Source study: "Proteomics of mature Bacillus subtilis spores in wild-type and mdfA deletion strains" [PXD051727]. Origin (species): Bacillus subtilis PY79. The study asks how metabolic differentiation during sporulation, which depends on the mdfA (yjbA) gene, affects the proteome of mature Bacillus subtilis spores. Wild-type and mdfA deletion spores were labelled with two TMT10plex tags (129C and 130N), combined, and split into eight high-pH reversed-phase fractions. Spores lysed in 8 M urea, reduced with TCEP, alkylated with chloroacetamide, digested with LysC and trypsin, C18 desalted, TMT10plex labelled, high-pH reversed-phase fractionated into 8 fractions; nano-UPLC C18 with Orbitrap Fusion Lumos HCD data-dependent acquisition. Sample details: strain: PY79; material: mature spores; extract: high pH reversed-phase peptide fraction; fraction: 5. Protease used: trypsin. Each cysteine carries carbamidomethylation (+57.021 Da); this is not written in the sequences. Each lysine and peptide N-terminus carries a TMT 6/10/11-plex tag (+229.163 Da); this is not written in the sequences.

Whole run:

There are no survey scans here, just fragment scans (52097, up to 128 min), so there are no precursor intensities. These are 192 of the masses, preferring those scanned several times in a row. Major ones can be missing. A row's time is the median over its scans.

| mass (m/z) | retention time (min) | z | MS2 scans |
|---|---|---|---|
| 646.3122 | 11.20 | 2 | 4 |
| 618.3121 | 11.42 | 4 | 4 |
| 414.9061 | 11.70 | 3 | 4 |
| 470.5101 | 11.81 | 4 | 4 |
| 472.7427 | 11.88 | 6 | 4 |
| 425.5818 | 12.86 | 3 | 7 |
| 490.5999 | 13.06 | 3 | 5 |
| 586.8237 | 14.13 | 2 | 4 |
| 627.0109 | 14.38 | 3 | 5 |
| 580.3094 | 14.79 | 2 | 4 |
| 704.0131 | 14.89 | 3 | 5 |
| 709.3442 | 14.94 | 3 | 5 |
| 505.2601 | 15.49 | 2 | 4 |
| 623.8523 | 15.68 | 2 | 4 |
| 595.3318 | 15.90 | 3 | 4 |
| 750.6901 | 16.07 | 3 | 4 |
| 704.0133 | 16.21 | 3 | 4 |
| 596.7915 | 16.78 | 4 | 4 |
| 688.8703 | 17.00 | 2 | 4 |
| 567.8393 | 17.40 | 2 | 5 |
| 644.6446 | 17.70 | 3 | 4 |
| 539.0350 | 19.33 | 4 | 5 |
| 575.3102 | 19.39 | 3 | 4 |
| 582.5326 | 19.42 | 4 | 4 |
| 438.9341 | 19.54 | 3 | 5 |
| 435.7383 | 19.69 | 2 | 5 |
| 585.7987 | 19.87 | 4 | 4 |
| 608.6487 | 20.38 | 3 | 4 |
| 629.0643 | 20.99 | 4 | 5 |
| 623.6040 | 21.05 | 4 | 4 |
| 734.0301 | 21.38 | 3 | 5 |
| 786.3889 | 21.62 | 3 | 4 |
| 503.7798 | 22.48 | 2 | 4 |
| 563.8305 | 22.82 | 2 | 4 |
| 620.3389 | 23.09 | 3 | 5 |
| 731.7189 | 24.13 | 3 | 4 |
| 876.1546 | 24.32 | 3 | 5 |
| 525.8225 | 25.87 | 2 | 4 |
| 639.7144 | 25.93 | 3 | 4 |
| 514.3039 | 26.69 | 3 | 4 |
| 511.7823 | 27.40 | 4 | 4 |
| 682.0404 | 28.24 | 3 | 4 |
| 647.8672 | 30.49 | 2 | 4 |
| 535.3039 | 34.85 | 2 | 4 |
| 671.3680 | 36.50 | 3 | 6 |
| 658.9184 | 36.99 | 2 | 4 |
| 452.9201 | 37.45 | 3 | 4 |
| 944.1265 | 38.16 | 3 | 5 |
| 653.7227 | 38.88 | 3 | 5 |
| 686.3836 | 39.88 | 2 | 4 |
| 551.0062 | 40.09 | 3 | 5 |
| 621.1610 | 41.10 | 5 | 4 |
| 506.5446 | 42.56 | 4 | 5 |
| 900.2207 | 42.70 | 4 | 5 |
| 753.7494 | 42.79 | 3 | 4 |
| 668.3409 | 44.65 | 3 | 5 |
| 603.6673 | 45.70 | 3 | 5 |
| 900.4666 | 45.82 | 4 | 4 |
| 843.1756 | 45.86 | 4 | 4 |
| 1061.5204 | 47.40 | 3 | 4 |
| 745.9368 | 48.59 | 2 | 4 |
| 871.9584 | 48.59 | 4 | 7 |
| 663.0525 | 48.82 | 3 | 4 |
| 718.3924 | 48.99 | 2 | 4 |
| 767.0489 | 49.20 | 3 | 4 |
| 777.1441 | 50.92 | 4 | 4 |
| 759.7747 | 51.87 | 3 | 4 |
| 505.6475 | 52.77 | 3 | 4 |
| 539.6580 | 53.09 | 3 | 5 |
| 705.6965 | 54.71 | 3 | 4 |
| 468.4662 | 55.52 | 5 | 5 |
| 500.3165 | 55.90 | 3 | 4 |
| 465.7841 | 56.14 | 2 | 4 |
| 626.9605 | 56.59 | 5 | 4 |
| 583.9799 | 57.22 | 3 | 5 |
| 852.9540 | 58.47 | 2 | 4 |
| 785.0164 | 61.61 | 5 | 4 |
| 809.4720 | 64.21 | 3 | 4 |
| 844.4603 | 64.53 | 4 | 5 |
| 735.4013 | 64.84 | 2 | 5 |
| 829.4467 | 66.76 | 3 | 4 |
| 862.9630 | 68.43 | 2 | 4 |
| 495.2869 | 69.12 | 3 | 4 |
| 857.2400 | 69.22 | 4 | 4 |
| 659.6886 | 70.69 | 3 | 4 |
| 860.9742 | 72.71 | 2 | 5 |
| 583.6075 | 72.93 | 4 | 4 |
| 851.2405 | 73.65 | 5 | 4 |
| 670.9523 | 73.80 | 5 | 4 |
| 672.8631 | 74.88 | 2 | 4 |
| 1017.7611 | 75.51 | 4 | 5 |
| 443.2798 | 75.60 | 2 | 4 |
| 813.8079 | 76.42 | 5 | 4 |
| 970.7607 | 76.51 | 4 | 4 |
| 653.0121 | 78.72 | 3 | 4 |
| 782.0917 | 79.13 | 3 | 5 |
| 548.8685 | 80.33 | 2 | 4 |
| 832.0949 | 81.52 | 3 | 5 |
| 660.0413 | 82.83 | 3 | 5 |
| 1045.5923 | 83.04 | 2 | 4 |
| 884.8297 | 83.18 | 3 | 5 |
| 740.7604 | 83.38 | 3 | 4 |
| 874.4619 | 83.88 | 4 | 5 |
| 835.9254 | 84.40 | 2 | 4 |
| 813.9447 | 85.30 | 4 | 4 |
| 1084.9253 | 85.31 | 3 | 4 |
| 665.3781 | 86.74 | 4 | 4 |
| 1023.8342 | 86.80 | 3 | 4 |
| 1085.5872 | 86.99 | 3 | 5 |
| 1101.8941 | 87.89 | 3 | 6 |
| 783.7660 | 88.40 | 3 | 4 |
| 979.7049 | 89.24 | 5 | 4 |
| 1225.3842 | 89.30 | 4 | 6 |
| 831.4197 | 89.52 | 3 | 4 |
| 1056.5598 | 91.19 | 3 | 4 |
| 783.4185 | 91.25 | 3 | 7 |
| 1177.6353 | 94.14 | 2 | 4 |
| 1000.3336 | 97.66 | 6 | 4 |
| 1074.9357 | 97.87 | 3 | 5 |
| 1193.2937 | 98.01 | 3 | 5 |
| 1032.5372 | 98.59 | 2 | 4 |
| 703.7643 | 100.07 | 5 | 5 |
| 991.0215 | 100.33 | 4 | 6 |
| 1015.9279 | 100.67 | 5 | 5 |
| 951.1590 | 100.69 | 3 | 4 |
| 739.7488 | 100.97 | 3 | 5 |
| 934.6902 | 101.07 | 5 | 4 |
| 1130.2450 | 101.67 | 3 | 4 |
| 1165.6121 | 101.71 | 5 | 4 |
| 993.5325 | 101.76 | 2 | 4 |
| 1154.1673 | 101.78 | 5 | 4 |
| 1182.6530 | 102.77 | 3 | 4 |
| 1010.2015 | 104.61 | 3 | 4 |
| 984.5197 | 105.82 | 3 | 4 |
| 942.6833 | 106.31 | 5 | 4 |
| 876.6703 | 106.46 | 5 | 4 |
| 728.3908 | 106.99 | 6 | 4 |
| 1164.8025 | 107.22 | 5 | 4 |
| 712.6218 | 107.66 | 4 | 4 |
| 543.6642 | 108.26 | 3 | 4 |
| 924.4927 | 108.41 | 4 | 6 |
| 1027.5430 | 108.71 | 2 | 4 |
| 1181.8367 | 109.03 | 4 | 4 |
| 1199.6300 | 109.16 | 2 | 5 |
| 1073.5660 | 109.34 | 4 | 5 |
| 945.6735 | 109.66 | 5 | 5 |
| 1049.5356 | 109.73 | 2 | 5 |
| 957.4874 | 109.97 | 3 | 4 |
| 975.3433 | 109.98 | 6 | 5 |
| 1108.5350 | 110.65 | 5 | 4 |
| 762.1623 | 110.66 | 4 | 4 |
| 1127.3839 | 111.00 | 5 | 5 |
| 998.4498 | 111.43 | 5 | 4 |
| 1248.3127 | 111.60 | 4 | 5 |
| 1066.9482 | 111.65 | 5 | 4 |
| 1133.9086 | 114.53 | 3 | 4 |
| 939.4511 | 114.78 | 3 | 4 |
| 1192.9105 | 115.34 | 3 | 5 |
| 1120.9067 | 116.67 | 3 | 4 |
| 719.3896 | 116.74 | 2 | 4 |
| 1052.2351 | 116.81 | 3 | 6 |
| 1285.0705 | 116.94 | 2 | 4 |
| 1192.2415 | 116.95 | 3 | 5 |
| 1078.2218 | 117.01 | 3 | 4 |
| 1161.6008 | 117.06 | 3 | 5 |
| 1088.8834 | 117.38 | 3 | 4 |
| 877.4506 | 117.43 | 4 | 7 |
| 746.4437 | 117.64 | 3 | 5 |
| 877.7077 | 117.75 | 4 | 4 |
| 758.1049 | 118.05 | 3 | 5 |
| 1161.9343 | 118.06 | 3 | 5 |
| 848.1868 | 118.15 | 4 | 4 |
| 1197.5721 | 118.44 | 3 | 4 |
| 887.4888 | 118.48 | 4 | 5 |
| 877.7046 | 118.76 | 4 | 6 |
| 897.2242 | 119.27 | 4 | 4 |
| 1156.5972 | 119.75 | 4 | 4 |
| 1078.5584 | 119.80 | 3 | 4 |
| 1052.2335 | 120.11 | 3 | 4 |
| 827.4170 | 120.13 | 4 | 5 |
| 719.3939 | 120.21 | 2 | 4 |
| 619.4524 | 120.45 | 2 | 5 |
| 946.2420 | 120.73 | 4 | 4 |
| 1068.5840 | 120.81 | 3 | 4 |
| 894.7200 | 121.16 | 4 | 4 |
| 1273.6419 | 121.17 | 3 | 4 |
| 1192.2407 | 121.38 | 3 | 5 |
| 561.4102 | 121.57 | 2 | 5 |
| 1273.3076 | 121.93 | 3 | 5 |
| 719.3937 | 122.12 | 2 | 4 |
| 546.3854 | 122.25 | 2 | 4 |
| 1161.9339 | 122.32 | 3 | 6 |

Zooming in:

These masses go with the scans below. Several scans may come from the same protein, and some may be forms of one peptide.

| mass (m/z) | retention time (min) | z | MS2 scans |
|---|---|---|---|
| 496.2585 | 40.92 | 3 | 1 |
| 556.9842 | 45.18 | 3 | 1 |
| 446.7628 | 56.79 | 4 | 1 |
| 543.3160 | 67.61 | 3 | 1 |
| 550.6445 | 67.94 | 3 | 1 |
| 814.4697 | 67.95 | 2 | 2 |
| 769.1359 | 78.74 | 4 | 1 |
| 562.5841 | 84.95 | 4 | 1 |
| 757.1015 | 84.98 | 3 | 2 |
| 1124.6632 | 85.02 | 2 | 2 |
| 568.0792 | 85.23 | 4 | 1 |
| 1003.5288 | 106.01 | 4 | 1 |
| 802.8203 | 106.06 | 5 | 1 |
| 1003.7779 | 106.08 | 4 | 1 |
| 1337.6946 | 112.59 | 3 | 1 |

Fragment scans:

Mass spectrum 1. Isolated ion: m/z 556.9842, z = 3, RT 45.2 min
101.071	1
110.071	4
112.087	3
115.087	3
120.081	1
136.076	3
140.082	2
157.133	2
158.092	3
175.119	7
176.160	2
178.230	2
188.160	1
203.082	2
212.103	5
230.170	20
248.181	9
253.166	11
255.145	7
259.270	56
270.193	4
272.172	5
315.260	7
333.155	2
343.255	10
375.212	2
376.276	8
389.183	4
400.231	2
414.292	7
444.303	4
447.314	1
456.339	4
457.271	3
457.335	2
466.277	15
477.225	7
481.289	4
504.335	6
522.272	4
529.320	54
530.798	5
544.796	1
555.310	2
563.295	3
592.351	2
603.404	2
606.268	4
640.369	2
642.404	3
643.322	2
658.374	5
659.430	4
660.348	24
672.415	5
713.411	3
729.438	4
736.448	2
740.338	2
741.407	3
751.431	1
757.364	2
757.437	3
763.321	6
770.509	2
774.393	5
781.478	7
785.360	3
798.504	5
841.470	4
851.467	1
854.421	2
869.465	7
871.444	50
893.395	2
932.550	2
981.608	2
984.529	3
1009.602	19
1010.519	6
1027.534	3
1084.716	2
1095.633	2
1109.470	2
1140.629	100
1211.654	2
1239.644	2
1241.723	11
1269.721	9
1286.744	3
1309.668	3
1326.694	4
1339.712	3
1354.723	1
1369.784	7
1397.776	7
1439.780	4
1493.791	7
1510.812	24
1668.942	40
Leading candidate: IADLRPNPYQPR (prob. 99%)
Protein: Stage 0 sporulation protein J (spo0J, P26497)
Labelled peaks:
y1	175.119
y2	272.172
y3	400.231
y4	563.295
y5	660.348
y6	774.393
y7	871.444
y9	1140.629
y11	1326.694
b1	343.255
b2	414.292
b3	529.320
b4	642.404
b5	798.504
b7	1009.602
b9	1269.721
b10	1397.776
y1-NH3	158.092
y2-NH3	255.145
y5-NH3	643.322
y6-NH3	757.364
y7-NH3	854.421
y8-NH3	1010.519
y11-NH3	1309.668
b5-NH3	781.478
a1	315.260
a5	770.509
a7	981.608
a9	1241.723
a10	1369.784
precursor	1668.942
int PN	212.103
int LR	270.193
int PYQ	389.183
int LRPN	481.289
imm Q	101.071
imm R-NH3	112.087
imm Y	136.076
tag ion	230.170

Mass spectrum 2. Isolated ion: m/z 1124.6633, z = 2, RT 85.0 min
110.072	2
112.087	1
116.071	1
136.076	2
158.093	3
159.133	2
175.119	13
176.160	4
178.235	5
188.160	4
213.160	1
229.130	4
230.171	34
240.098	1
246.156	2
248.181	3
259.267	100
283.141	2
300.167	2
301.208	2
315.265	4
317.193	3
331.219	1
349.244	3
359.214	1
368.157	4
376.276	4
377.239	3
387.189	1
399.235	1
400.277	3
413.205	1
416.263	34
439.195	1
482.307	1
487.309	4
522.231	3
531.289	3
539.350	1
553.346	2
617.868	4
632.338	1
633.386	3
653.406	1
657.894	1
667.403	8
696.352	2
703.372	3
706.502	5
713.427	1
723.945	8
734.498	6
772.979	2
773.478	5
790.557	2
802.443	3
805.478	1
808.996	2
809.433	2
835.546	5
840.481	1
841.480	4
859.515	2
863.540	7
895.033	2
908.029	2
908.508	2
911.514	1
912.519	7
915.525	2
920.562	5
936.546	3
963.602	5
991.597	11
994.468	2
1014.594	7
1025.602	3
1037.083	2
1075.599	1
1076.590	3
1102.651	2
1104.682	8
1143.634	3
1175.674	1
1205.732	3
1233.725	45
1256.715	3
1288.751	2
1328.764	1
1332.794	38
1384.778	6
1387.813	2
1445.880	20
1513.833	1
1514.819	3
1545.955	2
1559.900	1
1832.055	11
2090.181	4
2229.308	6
Leading candidate: FKEGAIEVLVATDVAAR isolated at M+1 (prob. 99%)
Protein: DEAD-box ATP-dependent RNA helicase CshA (cshA, P96614)
Labelled peaks:
y1	175.119
y2	246.156
y3	317.193
y4	416.263
y5	531.289
y6	632.338
y7	703.372
y8	802.443
y9	915.525
y10	1014.594
y11	1143.634
y12	1256.715
y14	1384.778
y15	1513.833
b1	377.239
b2	734.498
b3	863.540
b4	920.562
b5	991.597
b6	1104.682
b7	1233.725
b8	1332.794
b9	1445.880
b10^2	772.979
b13	1832.055
y1-NH3	158.093
y2-NH3	229.130
y3-NH3	300.167
y4-NH3	399.235
b8-H2O^2	657.894
a1	349.244
a2	706.502
a3	835.546
a5	963.602
a7	1205.732
int VL	213.160
int VATD	387.189
int KE	487.309
imm R-NH3	112.087
tag ion	230.171
b10^2 isotope	773.478

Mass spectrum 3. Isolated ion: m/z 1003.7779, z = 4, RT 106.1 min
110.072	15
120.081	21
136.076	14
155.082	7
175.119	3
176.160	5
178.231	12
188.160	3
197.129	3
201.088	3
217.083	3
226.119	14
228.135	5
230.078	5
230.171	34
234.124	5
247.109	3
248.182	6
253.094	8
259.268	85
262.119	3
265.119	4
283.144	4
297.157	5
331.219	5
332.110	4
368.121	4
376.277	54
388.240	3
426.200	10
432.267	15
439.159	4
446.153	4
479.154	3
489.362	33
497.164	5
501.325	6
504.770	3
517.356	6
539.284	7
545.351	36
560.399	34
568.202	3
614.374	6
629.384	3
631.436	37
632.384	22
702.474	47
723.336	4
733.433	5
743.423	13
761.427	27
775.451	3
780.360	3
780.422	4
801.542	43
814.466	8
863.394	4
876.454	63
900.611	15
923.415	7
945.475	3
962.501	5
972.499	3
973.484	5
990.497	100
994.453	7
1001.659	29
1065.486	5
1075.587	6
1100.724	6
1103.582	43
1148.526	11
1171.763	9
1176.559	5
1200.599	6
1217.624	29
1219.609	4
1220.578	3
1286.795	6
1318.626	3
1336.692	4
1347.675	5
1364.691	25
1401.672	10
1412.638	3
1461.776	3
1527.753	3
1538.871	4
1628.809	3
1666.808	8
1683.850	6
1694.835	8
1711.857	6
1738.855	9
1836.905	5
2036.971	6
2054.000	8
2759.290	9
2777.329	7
Leading candidate: TTISEN[Deamidated]NLNFYM[Oxidation]TAAAELLEDHDAVTVVAAAIK isolated at M+1 (prob. 90%)
Protein: DEAD-box ATP-dependent RNA helicase CshA (cshA, P96614)
Labelled peaks:
y1	376.277
y2	489.362
y3	560.399
y4	631.436
y5	702.474
y6	801.542
y7	900.611
y8	1001.659
y9	1100.724
y10	1171.763
y11	1286.795
y13	1538.871
b1	331.219
b2	432.267
b3	545.351
b4	632.384
b5	761.427
b6	876.454
b7	990.497
b8	1103.582
b9	1217.624
b10	1364.691
b11	1527.753
b4-H2O	614.374
b5-H2O	743.423
b9-NH3	1200.599
b10-NH3	1347.675
b17-CH4SO	2054.000
a3	517.356
a5	733.433
a7	962.501
a8	1075.587
a10	1336.692
int AE	201.088
int SE	217.083
int NL	228.135
int N[Deamidated]N	230.078
int NF-CO	234.124
int DH	253.094
int NF	262.119
int SEN[Deamidated]	332.110
int DHD	368.121
int DHDA	439.159
int SEN[Deamidated]N	446.153
int EDHD	497.164
imm H	110.072
imm F	120.081
imm Y	136.076
tag ion	230.171

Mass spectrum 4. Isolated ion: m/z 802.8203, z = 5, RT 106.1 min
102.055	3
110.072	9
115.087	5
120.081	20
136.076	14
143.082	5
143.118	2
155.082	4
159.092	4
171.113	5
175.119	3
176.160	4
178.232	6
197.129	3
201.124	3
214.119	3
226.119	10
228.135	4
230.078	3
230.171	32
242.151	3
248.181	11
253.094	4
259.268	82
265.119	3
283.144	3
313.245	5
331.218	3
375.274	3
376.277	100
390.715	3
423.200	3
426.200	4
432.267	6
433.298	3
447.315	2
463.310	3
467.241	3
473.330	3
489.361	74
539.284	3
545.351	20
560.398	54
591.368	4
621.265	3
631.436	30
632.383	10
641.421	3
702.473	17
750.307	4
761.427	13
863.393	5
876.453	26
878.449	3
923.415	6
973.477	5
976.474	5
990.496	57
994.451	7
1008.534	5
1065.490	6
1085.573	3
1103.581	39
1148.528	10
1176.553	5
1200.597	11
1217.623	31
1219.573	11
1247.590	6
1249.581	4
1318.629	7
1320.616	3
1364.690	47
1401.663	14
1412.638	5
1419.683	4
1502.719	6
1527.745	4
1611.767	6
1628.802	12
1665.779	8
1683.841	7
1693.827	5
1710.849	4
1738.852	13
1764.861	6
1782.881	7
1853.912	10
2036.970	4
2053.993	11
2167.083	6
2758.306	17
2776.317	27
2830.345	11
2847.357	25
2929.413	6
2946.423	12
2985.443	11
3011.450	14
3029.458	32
Leading candidate: TTISENNLNFYM[Oxidation]TAAAELLEDHDAVTVVAAAIK (prob. 90%)
Protein: DEAD-box ATP-dependent RNA helicase CshA (cshA, P96614)
Labelled peaks:
y1	376.277
y2	489.361
y3	560.398
y4	631.436
y5	702.473
b1	331.218
b2	432.267
b3	545.351
b4	632.383
b5	761.427
b8-NH3	1085.573
b13-CH4SO	1710.849
int AAA	214.119
int VAA	242.151
int HDAV	423.200
imm E	102.055
imm H	110.072
imm F	120.081
imm Y	136.076
tag ion	230.171

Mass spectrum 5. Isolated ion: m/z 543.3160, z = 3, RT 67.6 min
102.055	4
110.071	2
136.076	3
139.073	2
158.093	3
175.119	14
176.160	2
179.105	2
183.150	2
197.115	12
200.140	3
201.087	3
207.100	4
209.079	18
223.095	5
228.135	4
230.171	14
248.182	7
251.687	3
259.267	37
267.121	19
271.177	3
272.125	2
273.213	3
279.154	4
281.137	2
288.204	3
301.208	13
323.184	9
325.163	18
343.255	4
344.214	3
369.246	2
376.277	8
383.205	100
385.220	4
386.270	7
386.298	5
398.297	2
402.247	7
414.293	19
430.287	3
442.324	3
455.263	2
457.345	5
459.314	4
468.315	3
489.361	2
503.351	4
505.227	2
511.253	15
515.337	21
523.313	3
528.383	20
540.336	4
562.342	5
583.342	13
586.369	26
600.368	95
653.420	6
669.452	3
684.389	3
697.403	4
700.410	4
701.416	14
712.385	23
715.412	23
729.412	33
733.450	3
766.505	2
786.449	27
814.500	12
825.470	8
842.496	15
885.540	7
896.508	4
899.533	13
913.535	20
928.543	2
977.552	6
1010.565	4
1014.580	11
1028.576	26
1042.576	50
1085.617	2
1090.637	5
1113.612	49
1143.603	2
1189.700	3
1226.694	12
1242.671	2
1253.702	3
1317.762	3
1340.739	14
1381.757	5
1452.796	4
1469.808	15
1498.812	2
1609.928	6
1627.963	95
Leading candidate: RVDELAEALNLR (prob. 99%)
Protein: DEAD-box ATP-dependent RNA helicase CshA (cshA, P96614)
Labelled peaks:
y1	175.119
y2	288.204
y3	402.247
y5	586.369
y6	715.412
y7	786.449
y8	899.533
y9	1028.576
y10	1143.603
y11	1242.671
b1	386.270
b3	600.368
b4	729.412
b5	842.496
b6	913.535
b7	1042.576
b8	1113.612
b9	1226.694
b10	1340.739
y1-NH3	158.093
y2-NH3	271.177
y3-NH3	385.220
y6-H2O	697.403
y9-H2O	1010.565
b2-NH3	468.315
b3-NH3	583.342
b4-NH3	712.385
b5-NH3	825.470
b6-NH3	896.508
a2	457.345
a4	701.416
a5	814.500
a6	885.540
a7	1014.580
a8	1085.617
int LN-CO	200.140
int AE	201.087
int LN	228.135
int AEA	272.125
imm E	102.055
tag ion	230.171

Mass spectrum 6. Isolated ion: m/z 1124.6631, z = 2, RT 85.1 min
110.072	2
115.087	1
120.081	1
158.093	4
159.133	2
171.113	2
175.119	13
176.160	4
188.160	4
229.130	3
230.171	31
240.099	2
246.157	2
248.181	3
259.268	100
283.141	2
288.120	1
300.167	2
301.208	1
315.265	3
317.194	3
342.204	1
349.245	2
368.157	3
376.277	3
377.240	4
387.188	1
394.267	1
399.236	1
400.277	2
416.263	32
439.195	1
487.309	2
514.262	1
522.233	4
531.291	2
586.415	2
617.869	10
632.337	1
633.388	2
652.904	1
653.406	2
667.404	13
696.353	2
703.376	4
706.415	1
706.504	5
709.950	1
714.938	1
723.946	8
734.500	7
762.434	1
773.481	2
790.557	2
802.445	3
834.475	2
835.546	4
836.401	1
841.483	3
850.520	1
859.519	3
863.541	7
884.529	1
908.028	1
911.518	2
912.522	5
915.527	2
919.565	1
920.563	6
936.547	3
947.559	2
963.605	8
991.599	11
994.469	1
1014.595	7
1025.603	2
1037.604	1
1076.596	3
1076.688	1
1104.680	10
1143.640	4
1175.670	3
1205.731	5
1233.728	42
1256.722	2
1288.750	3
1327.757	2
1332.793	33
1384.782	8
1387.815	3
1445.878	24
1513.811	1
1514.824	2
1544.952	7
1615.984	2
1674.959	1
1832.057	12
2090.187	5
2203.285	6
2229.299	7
Leading candidate: FKEGAIEVLVATDVAAR isolated at M+1 (prob. 99%)
Protein: DEAD-box ATP-dependent RNA helicase CshA (cshA, P96614)
Labelled peaks:
y1	175.119
y2	246.157
y3	317.194
y4	416.263
y5	531.291
y6	632.337
y7	703.376
y8	802.445
y9	915.527
y10	1014.595
y11	1143.640
y12	1256.722
y13	1327.757
y14	1384.782
b1	377.240
b2	734.500
b3	863.541
b4	920.563
b5	991.599
b6	1104.680
b7	1233.728
b8	1332.793
b9	1445.878
b10	1544.952
b11	1615.984
b13	1832.057
y1-NH3	158.093
y2-NH3	229.130
y3-NH3	300.167
y4-NH3	399.236
y5-NH3	514.262
b13-NH3^2	908.028
a1	349.245
a2	706.504
a3	835.546
a5	963.605
a6	1076.688
a7	1205.731
int VA	171.113
int ATD	288.120
int IEV	342.204
int VATD	387.188
int KE	487.309
imm F	120.081
tag ion	230.171

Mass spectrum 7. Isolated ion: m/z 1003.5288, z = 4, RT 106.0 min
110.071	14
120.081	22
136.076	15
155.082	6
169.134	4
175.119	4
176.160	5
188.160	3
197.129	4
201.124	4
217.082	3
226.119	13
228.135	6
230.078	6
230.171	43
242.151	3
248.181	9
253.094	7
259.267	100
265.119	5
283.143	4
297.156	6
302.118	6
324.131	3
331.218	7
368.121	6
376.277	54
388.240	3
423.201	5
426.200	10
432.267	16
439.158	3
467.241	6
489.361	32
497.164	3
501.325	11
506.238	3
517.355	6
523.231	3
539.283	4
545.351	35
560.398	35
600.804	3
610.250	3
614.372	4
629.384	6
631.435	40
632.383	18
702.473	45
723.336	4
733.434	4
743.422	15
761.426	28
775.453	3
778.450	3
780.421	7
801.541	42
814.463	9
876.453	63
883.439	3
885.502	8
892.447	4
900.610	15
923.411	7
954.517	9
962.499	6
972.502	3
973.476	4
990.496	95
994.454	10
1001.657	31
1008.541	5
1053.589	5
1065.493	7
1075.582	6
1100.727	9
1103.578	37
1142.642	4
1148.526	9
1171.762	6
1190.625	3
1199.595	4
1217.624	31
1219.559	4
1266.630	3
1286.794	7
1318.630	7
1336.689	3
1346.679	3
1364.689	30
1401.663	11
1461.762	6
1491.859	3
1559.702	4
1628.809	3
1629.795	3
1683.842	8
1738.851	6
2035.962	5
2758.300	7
Compared with scan 4, this peptide measures about 1.02 Da heavier. The peaks in common include scan 4's b3, b4, b5, y1, y2, y3, y4 and y5.
Leading candidate: TTISEN[Deamidated]NLNFYM[Oxidation]TAAAELLEDHDAVTVVAAAIK (prob. 98%)
Protein: DEAD-box ATP-dependent RNA helicase CshA (cshA, P96614)
Labelled peaks:
y1	376.277
y2	489.361
y3	560.398
y4	631.435
y5	702.473
y6	801.541
y7	900.610
y8	1001.657
y9	1100.727
y10	1171.762
y11	1286.794
b1	331.218
b2	432.267
b3	545.351
b4	632.383
b5	761.426
b6	876.453
b7	990.496
b8	1103.578
b9	1217.624
b10	1364.689
b4-H2O	614.372
b5-H2O	743.422
b7-NH3	973.476
b10-H2O	1346.679
a3	517.355
a5	733.434
a7	962.499
a8	1075.582
a10	1336.689
int IS	201.124
int SE	217.082
int NL	228.135
int N[Deamidated]N	230.078
int VAA	242.151
int DH	253.094
int HDA	324.131
int DHD	368.121
int HDAV	423.201
int DHDA	439.158
int EDHD	497.164
imm H	110.071
imm F	120.081
imm Y	136.076
tag ion	230.171

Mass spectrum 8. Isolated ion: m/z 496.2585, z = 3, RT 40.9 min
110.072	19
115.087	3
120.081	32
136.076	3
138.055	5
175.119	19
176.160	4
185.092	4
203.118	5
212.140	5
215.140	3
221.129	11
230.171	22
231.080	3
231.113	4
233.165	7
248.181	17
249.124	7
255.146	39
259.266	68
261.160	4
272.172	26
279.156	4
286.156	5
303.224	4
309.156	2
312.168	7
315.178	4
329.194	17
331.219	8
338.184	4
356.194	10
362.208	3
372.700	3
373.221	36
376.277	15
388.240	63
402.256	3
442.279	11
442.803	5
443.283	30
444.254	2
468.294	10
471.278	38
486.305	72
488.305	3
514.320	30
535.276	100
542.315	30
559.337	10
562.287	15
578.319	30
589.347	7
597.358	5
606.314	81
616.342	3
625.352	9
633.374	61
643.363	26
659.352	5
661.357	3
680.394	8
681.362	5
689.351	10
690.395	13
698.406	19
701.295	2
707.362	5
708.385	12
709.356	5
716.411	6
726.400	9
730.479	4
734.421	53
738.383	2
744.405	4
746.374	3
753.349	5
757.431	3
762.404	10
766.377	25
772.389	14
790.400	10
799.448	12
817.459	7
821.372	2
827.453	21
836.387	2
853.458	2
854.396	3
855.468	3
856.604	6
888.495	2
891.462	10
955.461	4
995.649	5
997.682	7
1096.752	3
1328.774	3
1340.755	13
Leading candidate: TGM[Oxidation]AM[Oxidation]TFITPR (prob. 99%)
Protein: DEAD-box ATP-dependent RNA helicase CshA (cshA, P96614)
Labelled peaks:
y1	175.119
y2	272.172
y3	373.221
y4	486.305
y5	633.374
y6	734.421
b1	331.219
b2	388.240
b3	535.276
b4	606.314
b5	753.349
b6	854.396
y2-NH3	255.146
y3-NH3	356.194
y4-H2O	468.294
y5-NH3	616.342
y6-H2O	716.411
y7-CH4SO	817.459
y8-CH4SO	888.495
b3-CH4SO	471.278
b4-CH4SO	542.315
b5-CH4SO	689.351
b6-CH4SO	790.400
b6-H2O	836.387
a1	303.224
a4	578.319
int IT	215.140
int TF-CO	221.129
int TF-H2O	231.113
int FI-CO	233.165
int TF	249.124
int FI	261.160
int TFI	362.208
imm F	120.081
tag ion	230.171

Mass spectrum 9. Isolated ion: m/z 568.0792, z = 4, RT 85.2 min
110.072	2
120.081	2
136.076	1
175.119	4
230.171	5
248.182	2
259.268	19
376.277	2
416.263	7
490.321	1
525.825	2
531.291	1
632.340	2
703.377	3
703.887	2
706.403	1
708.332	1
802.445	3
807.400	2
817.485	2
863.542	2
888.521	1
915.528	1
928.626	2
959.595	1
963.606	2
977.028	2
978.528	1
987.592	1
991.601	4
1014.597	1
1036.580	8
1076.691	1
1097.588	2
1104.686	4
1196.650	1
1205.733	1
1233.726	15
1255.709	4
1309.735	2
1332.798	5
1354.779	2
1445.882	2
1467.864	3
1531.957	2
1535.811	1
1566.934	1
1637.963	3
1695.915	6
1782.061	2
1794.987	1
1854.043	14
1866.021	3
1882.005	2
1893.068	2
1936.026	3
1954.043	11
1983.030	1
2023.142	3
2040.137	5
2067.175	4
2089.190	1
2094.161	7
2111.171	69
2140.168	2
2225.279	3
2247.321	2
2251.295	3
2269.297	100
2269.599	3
Leading candidate: FKEGAIEVLVATDVAAR with a sodium ion in place of a proton (+21.982 Da) (unlocalised) (prob. 90%)
Protein: DEAD-box ATP-dependent RNA helicase CshA (cshA, P96614)
Labelled peaks:
y1	175.119
y4	416.263
y5	531.291
y6	632.340
y7	703.377
y8	802.445
y9	915.528
y10	1014.597
y14^2	703.887
y15	1535.811
y16	1893.068
b3	863.542
b5	991.601
b6	1104.686
b7	1255.709
b8	1354.779
b9	1467.864
b10	1566.934
b11	1637.963
b13	1854.043
a5	963.606
a6	1076.691
precursor	2269.297
imm F	120.081
tag ion	230.171

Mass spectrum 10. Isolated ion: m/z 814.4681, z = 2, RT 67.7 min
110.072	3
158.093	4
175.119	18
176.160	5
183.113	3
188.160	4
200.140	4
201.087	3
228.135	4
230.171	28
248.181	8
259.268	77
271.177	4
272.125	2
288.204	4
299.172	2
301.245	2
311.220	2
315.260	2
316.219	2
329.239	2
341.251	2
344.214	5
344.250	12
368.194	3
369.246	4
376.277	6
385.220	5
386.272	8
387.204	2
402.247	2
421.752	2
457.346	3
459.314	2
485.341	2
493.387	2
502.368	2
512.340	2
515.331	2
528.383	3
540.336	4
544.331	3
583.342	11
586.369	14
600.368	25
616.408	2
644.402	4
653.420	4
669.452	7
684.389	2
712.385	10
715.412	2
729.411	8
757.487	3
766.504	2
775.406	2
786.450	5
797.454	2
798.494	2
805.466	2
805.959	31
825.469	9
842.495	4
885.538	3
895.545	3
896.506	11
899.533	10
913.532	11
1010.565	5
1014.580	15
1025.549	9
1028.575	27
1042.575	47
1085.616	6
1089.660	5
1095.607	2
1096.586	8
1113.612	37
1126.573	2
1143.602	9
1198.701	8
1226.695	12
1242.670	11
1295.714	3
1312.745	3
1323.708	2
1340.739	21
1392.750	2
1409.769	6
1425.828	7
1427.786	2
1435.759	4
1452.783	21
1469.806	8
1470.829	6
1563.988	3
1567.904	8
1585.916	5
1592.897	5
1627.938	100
Same neutral mass as scan 5, in a different charge state and at about the same time. Shared peaks include scan 5's y3, y5, y6, y7, y8, y9, y10 and y11.
Leading candidate: RVDELAEALNLR (prob. 99%)
Protein: DEAD-box ATP-dependent RNA helicase CshA (cshA, P96614)
Labelled peaks:
y1	175.119
y2	288.204
y3	402.247
y4	515.331
y5	586.369
y6	715.412
y7	786.450
y8	899.533
y9	1028.575
y10	1143.602
y11	1242.670
b1	386.272
b2	485.341
b3	600.368
b4	729.411
b5	842.495
b6	913.532
b7	1042.575
b8	1113.612
b9	1226.695
b10	1340.739
y1-NH3	158.093
y2-NH3	271.177
y3-NH3	385.220
y9-H2O	1010.565
y10-NH3	1126.573
b3-NH3	583.342
b4-NH3	712.385
b5-NH3	825.469
b6-NH3	896.506
b7-NH3	1025.549
b8-H2O	1095.607
b8-NH3	1096.586
b10-NH3	1323.708
a2	457.346
a6	885.538
a7	1014.580
a8	1085.616
a9	1198.701
a10	1312.745
precursor-H2O^2	805.466
precursor-NH3^2	805.959
precursor	1627.938
int LN-CO	200.140
int AE	201.087
int LN	228.135
int AEA	272.125
int ALN	299.172
tag ion	230.171

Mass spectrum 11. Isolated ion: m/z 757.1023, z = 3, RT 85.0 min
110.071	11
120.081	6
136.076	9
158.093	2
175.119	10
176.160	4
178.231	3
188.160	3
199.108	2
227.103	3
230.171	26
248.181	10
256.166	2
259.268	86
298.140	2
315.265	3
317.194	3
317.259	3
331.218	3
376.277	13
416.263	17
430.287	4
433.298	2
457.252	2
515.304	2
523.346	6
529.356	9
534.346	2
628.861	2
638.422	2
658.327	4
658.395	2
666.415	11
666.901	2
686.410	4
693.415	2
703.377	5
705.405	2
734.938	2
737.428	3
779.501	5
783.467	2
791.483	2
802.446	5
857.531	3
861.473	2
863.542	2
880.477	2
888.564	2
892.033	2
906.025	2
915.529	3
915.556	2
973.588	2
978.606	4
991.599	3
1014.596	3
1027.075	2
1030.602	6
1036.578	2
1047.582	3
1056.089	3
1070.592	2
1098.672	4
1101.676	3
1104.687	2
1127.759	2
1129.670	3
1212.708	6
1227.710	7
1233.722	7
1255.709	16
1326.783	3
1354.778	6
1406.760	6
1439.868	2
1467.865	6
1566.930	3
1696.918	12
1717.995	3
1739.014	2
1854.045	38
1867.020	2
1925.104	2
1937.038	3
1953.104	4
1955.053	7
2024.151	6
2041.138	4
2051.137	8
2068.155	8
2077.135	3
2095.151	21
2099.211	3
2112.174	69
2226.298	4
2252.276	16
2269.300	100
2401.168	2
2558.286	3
Same neutral mass as scan 9, in a different charge state and at about the same time. Shared peaks include that scan's b10, b13, y1, y4, y7, y8, y9 and y10.
Leading candidate: FKEGAIEVLVATDVAAR + a sodium ion in place of a proton (+21.982 Da) (site open) (prob. 90%)
Protein: DEAD-box ATP-dependent RNA helicase CshA (cshA, P96614)
Labelled peaks:
y1	175.119
y3	317.194
y4	416.263
y7	703.377
y8	802.446
y9	915.529
y10	1014.596
y14	1406.760
b3	863.542
b5	991.599
b6	1104.687
b7	1255.709
b8	1354.778
b9	1467.865
b10	1566.930
b12	1739.014
b13	1854.045
b14	1953.104
b15	2024.151
y1-NH3	158.093
b5-H2O	973.588
a7	1227.710
a8	1326.783
a9	1439.868
precursor	2269.300
imm F	120.081
tag ion	230.171

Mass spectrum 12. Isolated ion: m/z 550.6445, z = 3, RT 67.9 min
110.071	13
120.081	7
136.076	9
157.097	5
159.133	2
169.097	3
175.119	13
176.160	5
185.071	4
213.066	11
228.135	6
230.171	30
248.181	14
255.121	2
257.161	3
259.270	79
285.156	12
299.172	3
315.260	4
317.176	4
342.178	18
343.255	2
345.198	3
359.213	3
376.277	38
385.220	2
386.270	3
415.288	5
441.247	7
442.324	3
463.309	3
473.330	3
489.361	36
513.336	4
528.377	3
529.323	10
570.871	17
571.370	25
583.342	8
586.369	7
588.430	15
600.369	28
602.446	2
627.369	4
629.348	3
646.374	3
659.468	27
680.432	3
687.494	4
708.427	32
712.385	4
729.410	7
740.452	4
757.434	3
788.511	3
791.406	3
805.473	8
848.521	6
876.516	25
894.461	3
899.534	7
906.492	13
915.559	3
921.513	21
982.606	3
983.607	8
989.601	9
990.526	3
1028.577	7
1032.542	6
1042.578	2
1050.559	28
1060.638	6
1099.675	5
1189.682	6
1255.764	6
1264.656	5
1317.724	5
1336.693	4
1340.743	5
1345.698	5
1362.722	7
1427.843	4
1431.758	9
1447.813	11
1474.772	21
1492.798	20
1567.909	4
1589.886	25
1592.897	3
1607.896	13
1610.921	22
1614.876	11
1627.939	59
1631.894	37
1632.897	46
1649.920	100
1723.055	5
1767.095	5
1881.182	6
Leading candidate: RVDELAEALNLR and a sodium ion in place of a proton (+21.982 Da), position not fixed by the fragments (prob. 40%)
Protein: DEAD-box ATP-dependent RNA helicase CshA (cshA, P96614), if the peptide is right
Labelled peaks:
y1	175.119
y5	586.369
y8	921.513
y9	1050.559
y11	1264.656
b1	386.270
b3	600.369
b4	729.410
b10	1362.722
y3-NH3	385.220
y7-NH3	791.406
y9-H2O	1032.542
b3-NH3	583.342
b4-NH3	712.385
b10-NH3	1345.698
precursor	1649.920
tag ion	230.171

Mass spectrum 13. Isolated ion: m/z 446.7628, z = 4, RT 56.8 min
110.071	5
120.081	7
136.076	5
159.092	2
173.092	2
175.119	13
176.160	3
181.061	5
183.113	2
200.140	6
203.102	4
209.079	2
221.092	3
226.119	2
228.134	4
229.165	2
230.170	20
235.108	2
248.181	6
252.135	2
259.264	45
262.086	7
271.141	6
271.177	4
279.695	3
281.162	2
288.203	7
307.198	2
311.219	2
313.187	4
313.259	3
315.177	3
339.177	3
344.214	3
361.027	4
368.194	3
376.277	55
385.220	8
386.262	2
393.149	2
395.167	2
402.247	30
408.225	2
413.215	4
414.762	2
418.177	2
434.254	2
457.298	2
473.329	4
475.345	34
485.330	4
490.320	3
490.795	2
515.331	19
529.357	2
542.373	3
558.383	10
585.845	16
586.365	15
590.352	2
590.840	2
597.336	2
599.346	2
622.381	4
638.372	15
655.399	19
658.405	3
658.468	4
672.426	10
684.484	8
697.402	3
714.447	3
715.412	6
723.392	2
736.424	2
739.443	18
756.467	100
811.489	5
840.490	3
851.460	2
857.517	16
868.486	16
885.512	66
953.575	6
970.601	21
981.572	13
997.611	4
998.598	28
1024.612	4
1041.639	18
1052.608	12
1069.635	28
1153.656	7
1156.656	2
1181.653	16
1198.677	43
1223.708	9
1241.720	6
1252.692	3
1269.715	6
Compared with scan 5, this peptide measures about 156.10 Da heavier. Shared peaks include scan 5's y1, y2, y3, y5 and y6. Moved by the same mass: scan 5's b1 to 542.373 (b2 here), b3 to 756.467 (b4 here), b4 to 885.512 (b5 here), b5 to 998.598 (b6 here), b6 to 1069.635 (b7 here).
Leading candidate: RRVDELAEALNLR (prob. 99%)
Protein: DEAD-box ATP-dependent RNA helicase CshA (cshA, P96614)
Labelled peaks:
y1	175.119
y2	288.203
y3	402.247
y4	515.331
y5	586.365
y6	715.412
b2	542.373
b4	756.467
b5	885.512
b6	998.598
b7	1069.635
b8	1198.677
b9	1269.715
y2-NH3	271.177
y3-NH3	385.220
y6-H2O	697.402
b4-NH3	739.443
b5-NH3	868.486
b5-H2O^2	434.254
b6-NH3	981.572
b6-H2O^2	490.795
b7-NH3	1052.608
b8-NH3	1181.653
b8-H2O^2	590.840
b9-NH3	1252.692
a5	857.517
a6	970.601
a7	1041.639
a9	1241.720
int LN-CO	200.140
int LN	228.134
tag ion	230.170

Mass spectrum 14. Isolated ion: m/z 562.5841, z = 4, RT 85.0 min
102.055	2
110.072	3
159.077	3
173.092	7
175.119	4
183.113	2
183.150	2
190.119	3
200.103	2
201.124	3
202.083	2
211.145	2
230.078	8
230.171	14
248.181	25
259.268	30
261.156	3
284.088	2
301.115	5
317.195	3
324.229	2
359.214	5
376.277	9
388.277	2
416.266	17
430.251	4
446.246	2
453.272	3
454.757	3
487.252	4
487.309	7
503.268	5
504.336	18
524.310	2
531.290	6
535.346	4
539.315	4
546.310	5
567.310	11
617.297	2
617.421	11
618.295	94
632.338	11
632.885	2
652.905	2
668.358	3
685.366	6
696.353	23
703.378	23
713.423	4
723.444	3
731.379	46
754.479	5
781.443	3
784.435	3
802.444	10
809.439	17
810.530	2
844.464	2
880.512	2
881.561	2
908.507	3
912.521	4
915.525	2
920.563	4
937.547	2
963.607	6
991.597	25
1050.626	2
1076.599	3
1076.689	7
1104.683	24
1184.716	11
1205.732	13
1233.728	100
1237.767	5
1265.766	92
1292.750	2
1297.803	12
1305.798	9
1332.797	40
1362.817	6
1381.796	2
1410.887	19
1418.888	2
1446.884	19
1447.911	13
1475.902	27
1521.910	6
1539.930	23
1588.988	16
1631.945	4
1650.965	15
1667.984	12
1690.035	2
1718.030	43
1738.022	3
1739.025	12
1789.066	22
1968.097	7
Compared with scan 11, the neutral mass is about 21.98 Da lighter. Shared peaks include that scan's b5, b6, y1, y3, y4, y7, y8 and y9. Moved by the same mass: scan 11's b7 to 1233.728, b8 to 1332.797.
Leading candidate: FKEGAIEVLVATDVAAR (prob. 99%)
Protein: DEAD-box ATP-dependent RNA helicase CshA (cshA, P96614)
Labelled peaks:
y1	175.119
y3	317.195
y4	416.266
y5	531.290
y6	632.338
y7	703.378
y8	802.444
y9	915.525
b4	920.563
b5	991.597
b6	1104.683
b7	1233.728
b8	1332.797
b9^2	723.444
y7-H2O	685.366
y8-H2O	784.435
a5	963.607
a6	1076.689
a7	1205.732
imm E	102.055
tag ion	230.171

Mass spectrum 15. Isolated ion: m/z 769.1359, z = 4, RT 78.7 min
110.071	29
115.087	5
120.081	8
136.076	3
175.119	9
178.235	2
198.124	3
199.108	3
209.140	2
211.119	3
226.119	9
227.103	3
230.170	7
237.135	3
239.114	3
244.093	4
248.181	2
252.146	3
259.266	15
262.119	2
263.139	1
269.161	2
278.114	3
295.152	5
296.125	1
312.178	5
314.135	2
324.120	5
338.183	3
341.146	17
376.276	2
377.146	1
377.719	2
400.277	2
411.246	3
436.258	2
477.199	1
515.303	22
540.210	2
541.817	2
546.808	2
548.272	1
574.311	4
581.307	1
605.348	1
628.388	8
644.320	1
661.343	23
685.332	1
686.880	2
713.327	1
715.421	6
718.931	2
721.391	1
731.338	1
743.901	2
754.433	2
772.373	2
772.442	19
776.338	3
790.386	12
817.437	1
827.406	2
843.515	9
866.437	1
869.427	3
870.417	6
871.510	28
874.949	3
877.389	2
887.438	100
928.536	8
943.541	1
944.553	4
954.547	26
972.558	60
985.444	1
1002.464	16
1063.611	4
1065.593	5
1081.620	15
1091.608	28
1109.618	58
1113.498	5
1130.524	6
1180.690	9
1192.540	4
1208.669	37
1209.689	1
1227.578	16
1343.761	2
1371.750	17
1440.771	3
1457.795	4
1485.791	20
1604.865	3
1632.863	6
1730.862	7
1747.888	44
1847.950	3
Leading candidate: GLDISGVTHVYNFDVPQDPESYVHR (prob. 99%)
Protein: DEAD-box ATP-dependent RNA helicase CshA (cshA, P96614)
Labelled peaks:
y1	175.119
y2	312.178
y3	411.246
y4	574.311
y5	661.343
y6	790.386
y7	887.438
y8	1002.464
y9	1130.524
y10	1227.578
b2	400.277
b3	515.303
b4	628.388
b5	715.421
b6	772.442
b7	871.510
b8	972.558
b9	1109.618
b11	1371.750
b12	1485.791
b13	1632.863
b14	1747.888
y2-NH3	295.152
y5-NH3	644.320
y6-H2O	772.373
y7-H2O	869.427
y7-NH3	870.417
y8-NH3	985.444
y9-NH3	1113.498
b6-H2O	754.433
b8-H2O	954.547
b9-H2O	1091.608
b14-NH3	1730.862
a7	843.515
a9	1081.620
a11	1343.761
a12	1457.795
a13	1604.865
int PQ-CO	198.124
int PE-CO	199.108
int HV-CO	209.140
int TH-CO	211.119
int PQ	226.119
int PE	227.103
int HV	237.135
int TH	239.114
int QD	244.093
int NF	262.119
int VY	263.139
int YN	278.114
int PES-H2O	296.125
int PES	314.135
int VTH	338.183
int PQD	341.146
int NFD	377.146
int PESY	477.199
int YNFD	540.210
int PESYVH	713.327
imm H	110.071
imm F	120.081
imm Y	136.076
tag ion	230.170

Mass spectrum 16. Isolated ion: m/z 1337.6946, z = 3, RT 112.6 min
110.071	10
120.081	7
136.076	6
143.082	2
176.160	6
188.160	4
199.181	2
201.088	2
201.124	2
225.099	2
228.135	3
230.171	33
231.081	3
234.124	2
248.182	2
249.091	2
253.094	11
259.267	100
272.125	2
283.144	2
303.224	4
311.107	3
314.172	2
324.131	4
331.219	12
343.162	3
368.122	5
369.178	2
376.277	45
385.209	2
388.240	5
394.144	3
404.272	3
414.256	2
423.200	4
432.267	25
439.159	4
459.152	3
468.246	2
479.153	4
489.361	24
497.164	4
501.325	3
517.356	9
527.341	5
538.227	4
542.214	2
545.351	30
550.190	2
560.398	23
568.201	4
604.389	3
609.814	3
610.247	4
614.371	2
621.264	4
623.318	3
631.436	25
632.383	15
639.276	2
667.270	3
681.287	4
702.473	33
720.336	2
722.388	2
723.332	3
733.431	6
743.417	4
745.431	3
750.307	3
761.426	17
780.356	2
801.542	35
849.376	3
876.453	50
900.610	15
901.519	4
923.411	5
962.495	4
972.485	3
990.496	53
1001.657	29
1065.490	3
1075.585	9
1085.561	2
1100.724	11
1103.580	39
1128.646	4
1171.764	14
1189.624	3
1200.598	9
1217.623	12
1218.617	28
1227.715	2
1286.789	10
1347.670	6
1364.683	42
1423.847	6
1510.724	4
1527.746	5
Same neutral mass as scan 7, at another charge, but 7 min later. The peaks in common include scan 7's y4, y5, y6, y7, y8, y9, y10 and y11.
Leading candidate: TTISEN[Deamidated]NLNFYM[Oxidation]TAAAELLEDHDAVTVVAAAIK (prob. 95%)
Protein: DEAD-box ATP-dependent RNA helicase CshA (cshA, P96614)
Labelled peaks:
y1	376.277
y2	489.361
y3	560.398
y4	631.436
y5	702.473
y6	801.542
y7	900.610
y8	1001.657
y9	1100.724
y10	1171.764
y11	1286.789
y12	1423.847
b1	331.219
b2	432.267
b3	545.351
b4	632.383
b5	761.426
b6	876.453
b7	990.496
b8	1103.580
b9	1217.623
b10	1364.683
b11	1527.746
b2-H2O	414.256
b3-H2O	527.341
b4-H2O	614.371
b5-H2O	743.417
b7-H2O	972.485
b8-H2O	1085.561
b9-NH3	1200.598
b10-NH3	1347.670
b11-NH3	1510.724
a1	303.224
a2	404.272
a3	517.356
a4	604.389
a5	733.431
a7	962.495
a8	1075.585
a9	1189.624
int AA	143.082
int AE	201.088
int IS	201.124
int DH-CO	225.099
int NL	228.135
int M[Oxidation]T-H2O	231.081
int M[Oxidation]T	249.091
int DH	253.094
int AAE	272.125
int YM[Oxidation]	311.107
int AEL	314.172
int HDA	324.131
int N[Deamidated]NL	343.162
int DHD	368.122
int AAEL	385.209
int HDAV	423.200
int DHDA	439.159
int EDHD	497.164
imm H	110.071
imm F	120.081
imm Y	136.076
tag ion	230.171

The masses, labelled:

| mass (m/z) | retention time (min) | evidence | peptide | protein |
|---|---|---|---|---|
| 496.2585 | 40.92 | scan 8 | TGM[Oxidation]AM[Oxidation]TFITPR | cshA |
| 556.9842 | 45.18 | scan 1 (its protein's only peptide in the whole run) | IADLRPNPYQPR | spo0J (rests on one peptide) |
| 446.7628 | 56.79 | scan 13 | RRVDELAEALNLR | cshA |
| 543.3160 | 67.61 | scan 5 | RVDELAEALNLR | cshA |
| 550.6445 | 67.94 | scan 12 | RVDELAEALNLR plus a sodium ion in place of a proton (+21.982 Da), site not determined (only a guess) | cshA, if the peptide is right |
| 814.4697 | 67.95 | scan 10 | RVDELAEALNLR | cshA |
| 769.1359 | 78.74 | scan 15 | GLDISGVTHVYNFDVPQDPESYVHR | cshA |
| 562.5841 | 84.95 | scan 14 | FKEGAIEVLVATDVAAR | cshA |
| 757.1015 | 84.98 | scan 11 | FKEGAIEVLVATDVAAR plus a sodium ion in place of a proton (+21.982 Da), site not determined | cshA |
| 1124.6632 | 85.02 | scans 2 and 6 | FKEGAIEVLVATDVAAR isolated at M+1 | cshA |
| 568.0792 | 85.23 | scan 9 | FKEGAIEVLVATDVAAR with a sodium ion in place of a proton (+21.982 Da); the site is not settled | cshA |
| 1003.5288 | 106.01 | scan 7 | TTISEN[Deamidated]NLNFYM[Oxidation]TAAAELLEDHDAVTVVAAAIK | cshA |
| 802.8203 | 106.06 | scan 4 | TTISENNLNFYM[Oxidation]TAAAELLEDHDAVTVVAAAIK | cshA |
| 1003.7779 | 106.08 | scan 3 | TTISEN[Deamidated]NLNFYM[Oxidation]TAAAELLEDHDAVTVVAAAIK isolated at M+1 | cshA |
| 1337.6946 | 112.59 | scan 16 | TTISEN[Deamidated]NLNFYM[Oxidation]TAAAELLEDHDAVTVVAAAIK | cshA |

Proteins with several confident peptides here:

- Scans 2, 3, 4, 5, 6, 7, 8, 9, 10, 11, 13, 14, 15 and 16: 6 peptides of DEAD-box ATP-dependent RNA helicase CshA (cshA, P96614). These scans cover residues 252-264, 287-328, 338-348 and 389-421 of its 494 residues. Scan 12 may belong here too.